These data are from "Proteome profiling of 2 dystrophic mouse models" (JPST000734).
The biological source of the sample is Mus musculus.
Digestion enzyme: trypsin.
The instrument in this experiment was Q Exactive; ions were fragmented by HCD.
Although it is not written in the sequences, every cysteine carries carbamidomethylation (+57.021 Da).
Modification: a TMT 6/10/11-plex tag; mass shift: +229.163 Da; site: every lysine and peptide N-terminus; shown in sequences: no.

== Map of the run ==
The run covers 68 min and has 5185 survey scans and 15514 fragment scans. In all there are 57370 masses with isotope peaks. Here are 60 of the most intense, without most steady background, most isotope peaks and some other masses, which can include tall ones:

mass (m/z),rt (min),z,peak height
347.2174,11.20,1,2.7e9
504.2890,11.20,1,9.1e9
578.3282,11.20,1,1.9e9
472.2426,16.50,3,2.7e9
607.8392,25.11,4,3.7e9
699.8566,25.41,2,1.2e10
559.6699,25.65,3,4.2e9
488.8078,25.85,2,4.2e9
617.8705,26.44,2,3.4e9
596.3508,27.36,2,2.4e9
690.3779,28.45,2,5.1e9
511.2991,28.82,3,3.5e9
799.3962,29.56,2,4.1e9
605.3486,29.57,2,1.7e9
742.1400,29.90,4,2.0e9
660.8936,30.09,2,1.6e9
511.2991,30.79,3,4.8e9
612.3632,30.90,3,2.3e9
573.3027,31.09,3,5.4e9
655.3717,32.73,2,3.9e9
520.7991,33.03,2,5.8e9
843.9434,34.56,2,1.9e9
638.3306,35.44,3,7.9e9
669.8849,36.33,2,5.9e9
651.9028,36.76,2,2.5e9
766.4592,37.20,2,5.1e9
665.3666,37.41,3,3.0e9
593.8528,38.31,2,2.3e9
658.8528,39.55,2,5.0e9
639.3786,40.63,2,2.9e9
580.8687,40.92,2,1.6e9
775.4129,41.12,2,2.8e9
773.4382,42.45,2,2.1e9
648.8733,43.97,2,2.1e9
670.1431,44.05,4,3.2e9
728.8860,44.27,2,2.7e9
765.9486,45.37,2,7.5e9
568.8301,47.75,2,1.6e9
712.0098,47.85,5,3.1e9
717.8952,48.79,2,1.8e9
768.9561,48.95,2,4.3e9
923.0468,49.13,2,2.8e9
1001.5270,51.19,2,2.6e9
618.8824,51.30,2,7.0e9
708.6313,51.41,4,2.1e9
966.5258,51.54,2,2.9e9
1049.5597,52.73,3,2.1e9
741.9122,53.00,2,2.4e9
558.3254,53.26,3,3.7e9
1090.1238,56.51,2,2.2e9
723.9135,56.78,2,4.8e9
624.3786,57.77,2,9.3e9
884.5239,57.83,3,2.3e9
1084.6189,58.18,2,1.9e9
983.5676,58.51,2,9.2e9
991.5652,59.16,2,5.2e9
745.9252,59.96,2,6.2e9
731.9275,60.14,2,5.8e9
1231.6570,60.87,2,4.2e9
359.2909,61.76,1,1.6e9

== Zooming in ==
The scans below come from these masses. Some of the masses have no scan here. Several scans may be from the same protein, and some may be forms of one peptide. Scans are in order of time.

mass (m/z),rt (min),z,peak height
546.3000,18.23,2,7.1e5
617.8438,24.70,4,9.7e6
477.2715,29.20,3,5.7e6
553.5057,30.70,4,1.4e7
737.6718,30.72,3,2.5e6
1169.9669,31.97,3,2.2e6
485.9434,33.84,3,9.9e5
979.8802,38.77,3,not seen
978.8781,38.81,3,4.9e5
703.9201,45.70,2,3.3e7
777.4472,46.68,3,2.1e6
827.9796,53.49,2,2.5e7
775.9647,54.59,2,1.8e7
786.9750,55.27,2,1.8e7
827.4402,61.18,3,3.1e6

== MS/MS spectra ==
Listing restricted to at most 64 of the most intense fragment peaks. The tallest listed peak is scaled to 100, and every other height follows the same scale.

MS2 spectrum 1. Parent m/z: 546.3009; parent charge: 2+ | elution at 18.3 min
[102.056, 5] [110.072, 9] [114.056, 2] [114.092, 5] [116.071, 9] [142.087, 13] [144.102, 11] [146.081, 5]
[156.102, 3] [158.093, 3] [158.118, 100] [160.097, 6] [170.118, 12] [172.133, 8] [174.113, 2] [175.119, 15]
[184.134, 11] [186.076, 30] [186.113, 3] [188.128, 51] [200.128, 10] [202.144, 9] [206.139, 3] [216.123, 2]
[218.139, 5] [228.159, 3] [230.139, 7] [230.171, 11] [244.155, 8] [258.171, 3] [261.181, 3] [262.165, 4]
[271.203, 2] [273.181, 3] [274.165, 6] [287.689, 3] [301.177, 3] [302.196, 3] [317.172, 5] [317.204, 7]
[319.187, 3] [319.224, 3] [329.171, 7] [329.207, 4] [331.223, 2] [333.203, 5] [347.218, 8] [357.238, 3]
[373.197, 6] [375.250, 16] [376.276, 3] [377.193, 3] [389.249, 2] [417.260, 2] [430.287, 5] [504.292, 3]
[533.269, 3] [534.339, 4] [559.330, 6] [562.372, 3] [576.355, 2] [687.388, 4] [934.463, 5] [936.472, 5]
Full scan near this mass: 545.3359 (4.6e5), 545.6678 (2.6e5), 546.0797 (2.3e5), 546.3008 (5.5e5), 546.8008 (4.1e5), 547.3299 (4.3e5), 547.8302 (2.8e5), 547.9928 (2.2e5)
Annotation: none made
Best hit: no confident match

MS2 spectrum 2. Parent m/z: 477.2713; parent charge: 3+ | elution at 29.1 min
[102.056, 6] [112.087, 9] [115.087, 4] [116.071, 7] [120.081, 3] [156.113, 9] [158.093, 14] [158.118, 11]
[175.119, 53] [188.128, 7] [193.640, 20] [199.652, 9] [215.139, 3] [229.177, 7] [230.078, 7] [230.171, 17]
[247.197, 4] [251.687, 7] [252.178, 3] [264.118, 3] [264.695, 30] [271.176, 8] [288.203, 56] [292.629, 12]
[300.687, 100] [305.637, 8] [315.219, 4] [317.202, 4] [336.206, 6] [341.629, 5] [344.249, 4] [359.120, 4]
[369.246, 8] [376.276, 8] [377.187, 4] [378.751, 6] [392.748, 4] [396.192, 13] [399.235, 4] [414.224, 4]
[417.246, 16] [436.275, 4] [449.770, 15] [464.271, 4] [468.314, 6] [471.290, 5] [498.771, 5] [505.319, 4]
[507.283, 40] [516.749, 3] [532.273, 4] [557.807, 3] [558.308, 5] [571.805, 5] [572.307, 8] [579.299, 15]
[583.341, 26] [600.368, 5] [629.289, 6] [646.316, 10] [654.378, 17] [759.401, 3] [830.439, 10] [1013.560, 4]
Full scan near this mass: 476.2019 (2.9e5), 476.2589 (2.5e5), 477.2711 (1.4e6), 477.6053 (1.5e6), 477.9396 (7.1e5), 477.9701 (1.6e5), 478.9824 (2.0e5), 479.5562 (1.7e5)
Annotation: 175.119 y1, 288.203 y2, 417.246 y3, 532.273 y4, 646.316 y5, 759.401 y6, 830.439 y7, 193.640 b1++, 600.368 b3, 300.687 b3++, 336.206 b4++, 392.748 b5++, 449.770 b6++, 1013.560 b7, 507.283 b7++, 571.805 b8++, 158.093 y1-NH3, 271.176 y2-NH3, 399.235 y3-H2O, 629.289 y5-NH3, 468.314 b2-NH3, 583.341 b3-NH3, 654.378 b4-NH3, 498.771 b7-NH3++, 230.078 int(ND), 359.120 int(NDE), 102.056 Imm-E, 112.087 Imm-R-NH3, 230.171 intact tag
Best hit: RVDALNDEIR
Chance of being right: 0.99
Source protein: Structural maintenance of chromosomes protein 3 (Smc3, Q9CW03)

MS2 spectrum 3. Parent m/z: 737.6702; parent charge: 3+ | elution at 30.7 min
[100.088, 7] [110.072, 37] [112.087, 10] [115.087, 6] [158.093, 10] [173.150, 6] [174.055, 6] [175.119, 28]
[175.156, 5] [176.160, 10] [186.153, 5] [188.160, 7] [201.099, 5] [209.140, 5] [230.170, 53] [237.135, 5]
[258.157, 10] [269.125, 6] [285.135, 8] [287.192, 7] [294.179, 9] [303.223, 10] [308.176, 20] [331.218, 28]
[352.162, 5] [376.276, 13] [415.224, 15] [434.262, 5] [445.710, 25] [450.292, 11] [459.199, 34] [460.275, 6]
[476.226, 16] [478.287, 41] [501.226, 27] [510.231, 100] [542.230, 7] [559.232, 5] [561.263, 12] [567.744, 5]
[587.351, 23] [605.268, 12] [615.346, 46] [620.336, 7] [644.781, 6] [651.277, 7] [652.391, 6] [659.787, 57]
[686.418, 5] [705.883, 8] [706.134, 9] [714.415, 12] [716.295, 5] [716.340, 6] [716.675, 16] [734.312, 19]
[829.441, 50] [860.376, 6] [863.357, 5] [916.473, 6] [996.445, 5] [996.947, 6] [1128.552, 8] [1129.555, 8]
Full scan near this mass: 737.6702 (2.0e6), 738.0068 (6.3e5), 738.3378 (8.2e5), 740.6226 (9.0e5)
Annotation: 175.119 y1, 542.230 y7++, 331.218 b1, 478.287 b2, 615.346 b3, 308.176 b3++, 714.415 b4, 829.441 b5, 415.224 b5++, 916.473 b6, 1128.552 b8, 158.093 y1-NH3, 258.157 y2-CH4SO, 476.226 y3-CH4SO, 605.268 y4-CH4SO, 734.312 y5-CH4SO, 510.231 y7-CH4SO++, 460.275 b2-H2O, 303.223 a1, 450.292 a2, 587.351 a3, 686.418 a4, 716.340 precursor-CH4SO+++, 352.162 int(HVD), 110.072 Imm-H, 112.087 Imm-R-NH3, 230.170 intact tag, 1129.555 b8 M+1
Best hit: TFHVDSPDEREEW[+31.9898]M[+15.9949]R
Chance of being right: 0.85
Source protein: RAC-beta serine/threonine-protein kinase (Akt2, Q60823)

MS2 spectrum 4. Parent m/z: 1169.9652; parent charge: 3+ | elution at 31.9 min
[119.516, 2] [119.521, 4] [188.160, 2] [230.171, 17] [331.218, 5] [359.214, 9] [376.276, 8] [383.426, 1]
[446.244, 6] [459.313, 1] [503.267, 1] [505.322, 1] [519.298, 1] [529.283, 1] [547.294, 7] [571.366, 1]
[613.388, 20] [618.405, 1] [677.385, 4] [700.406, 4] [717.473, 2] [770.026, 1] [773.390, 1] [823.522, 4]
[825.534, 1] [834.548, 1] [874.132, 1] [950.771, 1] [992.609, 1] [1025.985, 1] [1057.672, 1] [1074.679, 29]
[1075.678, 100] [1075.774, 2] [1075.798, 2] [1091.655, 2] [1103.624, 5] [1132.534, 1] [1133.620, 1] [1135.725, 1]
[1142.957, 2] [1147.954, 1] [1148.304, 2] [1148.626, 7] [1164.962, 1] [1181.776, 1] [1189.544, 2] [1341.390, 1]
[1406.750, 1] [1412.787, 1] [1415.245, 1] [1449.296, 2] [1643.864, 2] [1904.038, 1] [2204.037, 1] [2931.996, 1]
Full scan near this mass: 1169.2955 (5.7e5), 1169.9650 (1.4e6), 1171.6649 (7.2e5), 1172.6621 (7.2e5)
Annotation: 376.276 y1, 677.385 y4, 359.214 b1, 446.244 b2, 547.294 b3, 773.390 b5, 1132.534 b8, 1189.544 b9, 1415.245 b20++, 529.283 b3-H2O, 1406.750 b20-NH3++, 331.218 a1, 519.298 a3, 230.171 intact tag
Best hit: ESTPETEEGAPTTSEEKKPIP[+15.9949]GMK isolated at M+2
Chance of being right: 0.60
Competing matches: ESTPETEEGAPTTSEEKKPIPGM[+15.9949]K isolated at M+2, 0.30
Source protein: Small muscular protein (Smpx, Q9DC77)

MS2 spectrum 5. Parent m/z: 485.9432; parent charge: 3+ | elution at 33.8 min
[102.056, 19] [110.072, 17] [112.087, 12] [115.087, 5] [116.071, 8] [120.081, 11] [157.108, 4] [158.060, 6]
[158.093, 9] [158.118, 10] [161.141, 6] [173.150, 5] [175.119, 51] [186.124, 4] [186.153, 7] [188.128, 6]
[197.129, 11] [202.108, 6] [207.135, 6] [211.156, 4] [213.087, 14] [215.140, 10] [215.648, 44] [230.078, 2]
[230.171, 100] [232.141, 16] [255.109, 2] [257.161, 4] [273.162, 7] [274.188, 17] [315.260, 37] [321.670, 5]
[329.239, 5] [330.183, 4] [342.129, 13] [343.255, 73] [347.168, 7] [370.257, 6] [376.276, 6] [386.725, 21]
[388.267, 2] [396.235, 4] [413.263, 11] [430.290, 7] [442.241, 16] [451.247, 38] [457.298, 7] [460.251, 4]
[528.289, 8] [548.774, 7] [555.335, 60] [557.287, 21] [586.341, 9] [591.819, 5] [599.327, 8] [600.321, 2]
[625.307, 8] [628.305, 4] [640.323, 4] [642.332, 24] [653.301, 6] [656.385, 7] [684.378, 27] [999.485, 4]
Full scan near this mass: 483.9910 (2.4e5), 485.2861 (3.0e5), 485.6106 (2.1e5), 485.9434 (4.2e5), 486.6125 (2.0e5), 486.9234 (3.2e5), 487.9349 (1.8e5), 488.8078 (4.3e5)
Annotation: 175.119 y1, 274.188 y2, 430.290 y3, 215.648 y3++, 273.162 y4++, 330.183 y5++, 386.725 y6++, 451.247 y7++, 557.287 y9++, 343.255 b1, 555.335 b3, 684.378 b4, 591.819 b8++, 157.108 y1-H2O, 158.093 y1-NH3, 257.161 y2-NH3, 413.263 y3-NH3, 207.135 y3-NH3++, 528.289 y4-NH3, 642.332 y5-NH3, 321.670 y5-NH3++, 442.241 y7-H2O++, 999.485 y8-NH3, 548.774 y9-NH3++, 315.260 a1, 656.385 a4, 213.087 int(PD), 230.078 int(ND), 342.129 int(PDE), 102.056 Imm-E, 112.087 Imm-R-NH3, 230.171 intact tag
Best hit: IPDEINDRVR
Chance of being right: 0.99
Source protein: Programmed cell death protein 10 (Pdcd10, Q8VE70)

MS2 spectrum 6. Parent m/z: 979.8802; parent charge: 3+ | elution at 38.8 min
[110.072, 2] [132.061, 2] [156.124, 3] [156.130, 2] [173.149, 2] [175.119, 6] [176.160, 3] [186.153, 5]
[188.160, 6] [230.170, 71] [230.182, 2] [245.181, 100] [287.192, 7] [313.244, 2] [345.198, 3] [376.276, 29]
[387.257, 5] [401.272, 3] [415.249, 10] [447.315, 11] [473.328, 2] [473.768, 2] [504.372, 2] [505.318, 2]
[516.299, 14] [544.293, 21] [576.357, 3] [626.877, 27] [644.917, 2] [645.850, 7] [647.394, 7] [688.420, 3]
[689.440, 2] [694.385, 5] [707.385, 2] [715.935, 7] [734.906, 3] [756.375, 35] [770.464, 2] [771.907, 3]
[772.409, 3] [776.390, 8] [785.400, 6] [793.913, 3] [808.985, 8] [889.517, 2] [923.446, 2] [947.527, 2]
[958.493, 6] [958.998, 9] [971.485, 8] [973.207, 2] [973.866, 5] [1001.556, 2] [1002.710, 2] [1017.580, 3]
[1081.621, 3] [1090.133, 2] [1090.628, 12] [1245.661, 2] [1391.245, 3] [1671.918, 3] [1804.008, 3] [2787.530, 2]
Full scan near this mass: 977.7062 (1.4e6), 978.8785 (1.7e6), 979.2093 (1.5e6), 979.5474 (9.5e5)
Annotation: 376.276 y1, 447.315 y2, 576.357 y3, 647.394 y4, 889.517 y6, 1017.580 y7, 1090.133 y15++, 287.192 b1, 415.249 b2, 544.293 b3, 756.375 b5, 1081.621 y15-NH3++, 387.257 a2, 516.299 a3, 973.207 precursor-NH3+++, 110.072 Imm-H, 230.170 intact tag, 1090.628 y15++ M+1
Best hit: GQEPDPSLLEQHKQLEAEAK isolated at M+3
Chance of being right: 0.98
Source protein: Pre-B-cell leukemia transcription factor-interacting protein 1 (Pbxip1, Q3TVI8)

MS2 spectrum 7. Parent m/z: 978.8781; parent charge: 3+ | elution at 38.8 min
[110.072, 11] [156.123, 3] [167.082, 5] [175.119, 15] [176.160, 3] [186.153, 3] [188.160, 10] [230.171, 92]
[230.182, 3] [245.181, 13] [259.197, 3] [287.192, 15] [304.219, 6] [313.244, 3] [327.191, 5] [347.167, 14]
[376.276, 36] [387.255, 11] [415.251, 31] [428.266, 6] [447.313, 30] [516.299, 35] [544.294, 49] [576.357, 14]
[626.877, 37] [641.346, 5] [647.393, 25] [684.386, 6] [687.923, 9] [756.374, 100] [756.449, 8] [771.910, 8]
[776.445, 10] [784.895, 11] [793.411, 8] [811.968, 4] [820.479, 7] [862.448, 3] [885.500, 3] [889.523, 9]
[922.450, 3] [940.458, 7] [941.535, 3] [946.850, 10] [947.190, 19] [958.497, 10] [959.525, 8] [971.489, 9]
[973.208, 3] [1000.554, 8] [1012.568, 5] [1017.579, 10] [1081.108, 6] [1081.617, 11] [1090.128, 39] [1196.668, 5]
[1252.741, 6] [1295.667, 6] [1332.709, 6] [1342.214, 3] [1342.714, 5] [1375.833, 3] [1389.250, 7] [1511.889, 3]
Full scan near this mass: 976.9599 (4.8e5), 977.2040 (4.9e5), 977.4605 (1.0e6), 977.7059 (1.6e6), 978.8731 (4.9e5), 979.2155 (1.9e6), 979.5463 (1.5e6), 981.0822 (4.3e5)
Annotation: 376.276 y1, 447.313 y2, 576.357 y3, 647.393 y4, 889.523 y6, 1017.579 y7, 687.923 y8++, 1511.889 y9, 756.449 y9++, 820.479 y10++, 1090.128 y15++, 287.192 b1, 415.251 b2, 544.294 b3, 641.346 b4, 756.374 b5, 940.458 b7, 1295.667 b10, 959.525 b13++, 1000.554 y7-NH3, 811.968 y10-NH3++, 1081.617 y15-NH3++, 922.450 b7-H2O, 259.197 a1, 387.255 a2, 516.299 a3, 973.208 precursor-NH3+++, 110.072 Imm-H, 230.171 intact tag
Best hit: GQEPDPSLLEQHKQLEAEAK
Chance of being right: 0.99
Source protein: Pre-B-cell leukemia transcription factor-interacting protein 1 (Pbxip1, Q3TVI8)

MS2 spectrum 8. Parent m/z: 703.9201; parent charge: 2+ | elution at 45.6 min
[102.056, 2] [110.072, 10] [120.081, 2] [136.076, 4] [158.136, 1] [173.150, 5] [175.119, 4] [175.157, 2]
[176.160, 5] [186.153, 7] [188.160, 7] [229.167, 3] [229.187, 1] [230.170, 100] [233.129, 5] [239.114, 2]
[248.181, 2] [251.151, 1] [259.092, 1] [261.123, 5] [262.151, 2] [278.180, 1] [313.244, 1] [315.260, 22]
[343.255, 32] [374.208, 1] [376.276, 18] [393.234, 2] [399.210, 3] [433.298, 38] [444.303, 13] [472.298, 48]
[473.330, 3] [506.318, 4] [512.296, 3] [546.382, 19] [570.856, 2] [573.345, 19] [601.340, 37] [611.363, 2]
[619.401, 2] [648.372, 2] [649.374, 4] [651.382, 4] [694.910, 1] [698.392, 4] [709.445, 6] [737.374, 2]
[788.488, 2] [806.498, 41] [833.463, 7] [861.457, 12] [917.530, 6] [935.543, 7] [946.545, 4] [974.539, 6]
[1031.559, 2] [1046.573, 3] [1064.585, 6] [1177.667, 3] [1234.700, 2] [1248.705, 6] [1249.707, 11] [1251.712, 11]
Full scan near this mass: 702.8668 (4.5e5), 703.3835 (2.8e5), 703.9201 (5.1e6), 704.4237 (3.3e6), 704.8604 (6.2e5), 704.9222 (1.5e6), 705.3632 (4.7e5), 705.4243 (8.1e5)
Annotation: 376.276 y1, 433.298 y2, 546.382 y3, 709.445 y4, 806.498 y5, 935.543 y6, 1064.585 y7, 343.255 b1, 472.298 b2, 601.340 b3, 698.392 b4, 861.457 b5, 974.539 b6, 1031.559 b7, 917.530 y6-H2O, 1046.573 y7-H2O, 315.260 a1, 444.303 a2, 573.345 a3, 833.463 a5, 946.545 a6, 694.910 precursor-H2O++, 233.129 int(PY-CO), 259.092 int(EE), 261.123 int(PY), 374.208 int(PYL), 102.056 Imm-E, 136.076 Imm-Y, 230.170 intact tag
Best hit: LEEPYLGK
Chance of being right: 0.99
Source protein: Complement C3 (C3, P01027)

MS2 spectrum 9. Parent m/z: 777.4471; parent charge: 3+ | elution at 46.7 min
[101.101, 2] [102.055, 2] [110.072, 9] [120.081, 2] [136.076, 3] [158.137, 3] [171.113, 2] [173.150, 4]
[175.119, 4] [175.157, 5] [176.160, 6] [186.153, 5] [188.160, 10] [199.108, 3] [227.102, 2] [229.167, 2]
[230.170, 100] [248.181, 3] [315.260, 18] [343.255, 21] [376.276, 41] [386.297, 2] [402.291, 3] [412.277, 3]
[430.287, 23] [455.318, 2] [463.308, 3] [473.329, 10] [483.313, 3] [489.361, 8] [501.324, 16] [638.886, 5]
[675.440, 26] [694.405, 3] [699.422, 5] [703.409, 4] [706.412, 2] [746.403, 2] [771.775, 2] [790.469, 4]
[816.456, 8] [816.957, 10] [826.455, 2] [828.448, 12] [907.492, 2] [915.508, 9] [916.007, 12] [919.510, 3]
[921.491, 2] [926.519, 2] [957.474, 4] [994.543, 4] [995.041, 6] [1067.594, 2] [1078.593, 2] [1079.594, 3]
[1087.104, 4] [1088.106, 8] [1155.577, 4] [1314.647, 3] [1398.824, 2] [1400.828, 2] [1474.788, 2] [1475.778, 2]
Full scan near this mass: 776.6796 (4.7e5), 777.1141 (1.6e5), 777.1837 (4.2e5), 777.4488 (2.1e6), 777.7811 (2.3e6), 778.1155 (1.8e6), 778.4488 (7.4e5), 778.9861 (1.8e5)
Annotation: 376.276 y1, 489.361 y2, 675.440 y3, 790.469 y4, 919.510 y5, 638.886 y6++, 703.409 y7++, 816.456 y9++, 915.508 y11++, 994.543 y13++, 343.255 b1, 430.287 b2, 501.324 b3, 699.422 b5, 706.412 b9++, 828.448 b11++, 921.491 b12++, 694.405 y7-H2O++, 412.277 b2-H2O, 483.313 b3-H2O, 315.260 a1, 402.291 a2, 473.329 a3, 771.775 precursor-NH3+++, 171.113 int(PT-CO), 199.108 int(PT), 227.102 int(PE), 957.474 int(PEEKED), 102.055 Imm-E, 230.170 intact tag, 816.957 y9++ M+1, 916.007 y11++ M+1, 995.041 y13++ M+1
Best hit: ISAPTPEEKEDWIK
Chance of being right: 0.99
Source protein: Cytohesin-1 (Cyth1, Q9QX11)

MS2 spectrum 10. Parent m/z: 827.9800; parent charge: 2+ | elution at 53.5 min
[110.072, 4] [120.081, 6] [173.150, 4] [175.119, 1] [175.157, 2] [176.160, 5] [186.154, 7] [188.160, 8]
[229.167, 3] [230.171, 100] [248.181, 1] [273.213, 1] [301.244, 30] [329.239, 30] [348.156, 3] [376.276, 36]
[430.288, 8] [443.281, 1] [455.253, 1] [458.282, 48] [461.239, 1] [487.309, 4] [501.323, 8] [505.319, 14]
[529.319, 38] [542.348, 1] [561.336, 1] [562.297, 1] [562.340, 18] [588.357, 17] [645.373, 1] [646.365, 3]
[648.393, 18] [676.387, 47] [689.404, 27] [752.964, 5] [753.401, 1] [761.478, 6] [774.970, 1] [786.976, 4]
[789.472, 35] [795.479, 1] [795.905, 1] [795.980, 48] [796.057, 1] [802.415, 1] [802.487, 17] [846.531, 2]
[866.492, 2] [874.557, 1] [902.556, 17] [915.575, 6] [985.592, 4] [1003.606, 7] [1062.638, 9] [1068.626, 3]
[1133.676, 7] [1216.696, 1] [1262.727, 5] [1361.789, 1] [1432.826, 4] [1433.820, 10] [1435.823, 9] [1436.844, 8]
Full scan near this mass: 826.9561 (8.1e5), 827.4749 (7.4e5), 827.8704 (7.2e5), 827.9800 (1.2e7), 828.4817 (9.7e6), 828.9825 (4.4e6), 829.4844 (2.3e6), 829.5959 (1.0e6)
Annotation: 376.276 y1, 505.319 y2, 753.401 y4, 866.492 y5, 329.239 b1, 458.282 b2, 529.319 b3, 676.387 b4, 789.472 b5, 902.556 b6, 1003.606 b7, 487.309 y2-H2O, 588.357 y3-CH4SO, 689.404 y4-CH4SO, 802.487 y5-CH4SO, 915.575 y6-CH4SO, 1062.638 y7-CH4SO, 1133.676 y8-CH4SO, 1262.727 y9-CH4SO, 985.592 b7-H2O, 301.244 a1, 430.288 a2, 501.323 a3, 648.393 a4, 761.478 a5, 874.557 a6, 795.980 precursor-CH4SO++, 348.156 int(EAF), 461.239 int(EAFL), 120.081 Imm-F, 230.171 intact tag
Best hit: VEAFLITM[+15.9949]EK
Chance of being right: 0.99
Source protein: Insulin-degrading enzyme (Ide, Q9JHR7)

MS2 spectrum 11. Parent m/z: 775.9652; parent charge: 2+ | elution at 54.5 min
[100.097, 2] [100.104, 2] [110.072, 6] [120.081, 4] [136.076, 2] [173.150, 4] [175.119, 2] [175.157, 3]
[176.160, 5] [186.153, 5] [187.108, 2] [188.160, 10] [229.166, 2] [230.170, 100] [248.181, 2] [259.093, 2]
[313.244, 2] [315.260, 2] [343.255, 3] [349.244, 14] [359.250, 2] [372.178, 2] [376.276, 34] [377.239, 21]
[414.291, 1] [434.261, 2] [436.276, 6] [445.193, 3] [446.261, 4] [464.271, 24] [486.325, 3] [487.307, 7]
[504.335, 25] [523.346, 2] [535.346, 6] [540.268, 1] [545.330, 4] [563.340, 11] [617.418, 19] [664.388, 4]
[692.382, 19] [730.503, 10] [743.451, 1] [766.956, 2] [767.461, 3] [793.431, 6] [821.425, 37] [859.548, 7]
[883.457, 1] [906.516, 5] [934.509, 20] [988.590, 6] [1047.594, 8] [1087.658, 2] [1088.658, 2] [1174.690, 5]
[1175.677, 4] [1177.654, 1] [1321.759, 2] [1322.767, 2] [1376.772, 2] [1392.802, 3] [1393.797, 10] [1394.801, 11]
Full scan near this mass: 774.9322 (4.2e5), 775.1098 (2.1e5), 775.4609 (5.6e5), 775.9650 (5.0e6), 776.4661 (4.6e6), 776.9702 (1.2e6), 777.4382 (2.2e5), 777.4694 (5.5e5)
Annotation: 376.276 y1, 504.335 y2, 617.418 y3, 730.503 y4, 859.548 y5, 988.590 y6, 1087.658 y7, 1174.690 y8, 377.239 b1, 464.271 b2, 563.340 b3, 692.382 b4, 821.425 b5, 934.509 b6, 1047.594 b7, 359.250 y1-NH3, 486.325 y2-H2O, 487.307 y2-NH3, 446.261 b2-H2O, 545.330 b3-H2O, 349.244 a1, 436.276 a2, 535.346 a3, 664.388 a4, 793.431 a5, 906.516 a6, 766.956 precursor-H2O++, 187.108 int(SV), 259.093 int(EE), 372.178 int(EEI), 445.193 int(SVEE), 120.081 Imm-F, 230.170 intact tag, 767.461 precursor-H2O++ M+1, 1088.658 y7 M+1
Best hit: FSVEEIIQK
Chance of being right: 0.99
Source protein: Latexin (Lxn, P70202)

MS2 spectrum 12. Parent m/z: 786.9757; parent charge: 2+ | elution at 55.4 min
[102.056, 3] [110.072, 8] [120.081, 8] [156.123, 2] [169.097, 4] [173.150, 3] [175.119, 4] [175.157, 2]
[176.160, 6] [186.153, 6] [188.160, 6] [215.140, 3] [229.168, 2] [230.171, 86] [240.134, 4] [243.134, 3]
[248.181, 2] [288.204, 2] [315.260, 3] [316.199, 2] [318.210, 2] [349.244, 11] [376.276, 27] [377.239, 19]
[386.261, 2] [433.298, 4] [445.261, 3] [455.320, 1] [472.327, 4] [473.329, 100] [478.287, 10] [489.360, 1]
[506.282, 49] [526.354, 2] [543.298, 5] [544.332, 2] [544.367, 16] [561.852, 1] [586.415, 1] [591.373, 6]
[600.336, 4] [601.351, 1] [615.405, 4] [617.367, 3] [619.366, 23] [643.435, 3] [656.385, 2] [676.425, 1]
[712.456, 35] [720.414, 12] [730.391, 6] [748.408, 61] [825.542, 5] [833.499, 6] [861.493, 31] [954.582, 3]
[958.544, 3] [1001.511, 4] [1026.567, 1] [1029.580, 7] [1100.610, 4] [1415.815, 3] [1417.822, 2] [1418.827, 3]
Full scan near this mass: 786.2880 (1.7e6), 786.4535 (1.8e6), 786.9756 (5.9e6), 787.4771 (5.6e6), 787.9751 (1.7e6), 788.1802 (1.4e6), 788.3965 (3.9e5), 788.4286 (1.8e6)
Annotation: 376.276 y1, 473.329 y2, 544.367 y3, 615.405 y4, 712.456 y5, 825.542 y6, 954.582 y7, 377.239 b1, 506.282 b2, 619.366 b3, 748.408 b4, 861.493 b5, 958.544 b6, 1029.580 b7, 1100.610 b8, 455.320 y2-H2O, 526.354 y3-H2O, 601.351 b3-H2O, 730.391 b4-H2O, 349.244 a1, 478.287 a2, 591.373 a3, 720.414 a4, 833.499 a5, 169.097 int(PA), 215.140 int(EI-CO), 240.134 int(PAA), 243.134 int(EI), 102.056 Imm-E, 120.081 Imm-F, 230.171 intact tag
Best hit: FEIELPAAPK
Chance of being right: 0.99
Source protein: Regulator of MON1-CCZ1 complex (Rmc1, Q8VC42)

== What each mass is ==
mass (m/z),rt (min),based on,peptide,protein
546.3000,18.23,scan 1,unknown,-
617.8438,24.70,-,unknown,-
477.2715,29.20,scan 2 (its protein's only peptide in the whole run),RVDALNDEIR,Smc3 (rests on one peptide)
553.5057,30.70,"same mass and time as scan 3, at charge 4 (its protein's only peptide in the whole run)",TFHVDSPDEREEW[+31.9898]M[+15.9949]R,Akt2 (rests on one peptide)
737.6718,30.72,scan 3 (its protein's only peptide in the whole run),TFHVDSPDEREEW[+31.9898]M[+15.9949]R,Akt2 (rests on one peptide)
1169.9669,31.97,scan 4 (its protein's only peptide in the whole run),ESTPETEEGAPTTSEEKKPIP[+15.9949]GMK isolated at M+2 (site uncertain),Smpx (rests on one peptide)
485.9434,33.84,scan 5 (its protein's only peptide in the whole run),IPDEINDRVR,Pdcd10 (rests on one peptide)
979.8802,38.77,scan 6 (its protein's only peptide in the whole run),GQEPDPSLLEQHKQLEAEAK isolated at M+3,Pbxip1 (rests on one peptide)
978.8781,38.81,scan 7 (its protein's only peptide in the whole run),GQEPDPSLLEQHKQLEAEAK,Pbxip1 (rests on one peptide)
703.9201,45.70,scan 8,LEEPYLGK,C3
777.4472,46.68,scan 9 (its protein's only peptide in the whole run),ISAPTPEEKEDWIK,Cyth1 (rests on one peptide)
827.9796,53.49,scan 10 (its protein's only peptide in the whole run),VEAFLITM[+15.9949]EK,Ide (rests on one peptide)
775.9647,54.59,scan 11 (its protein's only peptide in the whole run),FSVEEIIQK,Lxn (rests on one peptide)
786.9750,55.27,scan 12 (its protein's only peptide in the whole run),FEIELPAAPK,Rmc1 (rests on one peptide)
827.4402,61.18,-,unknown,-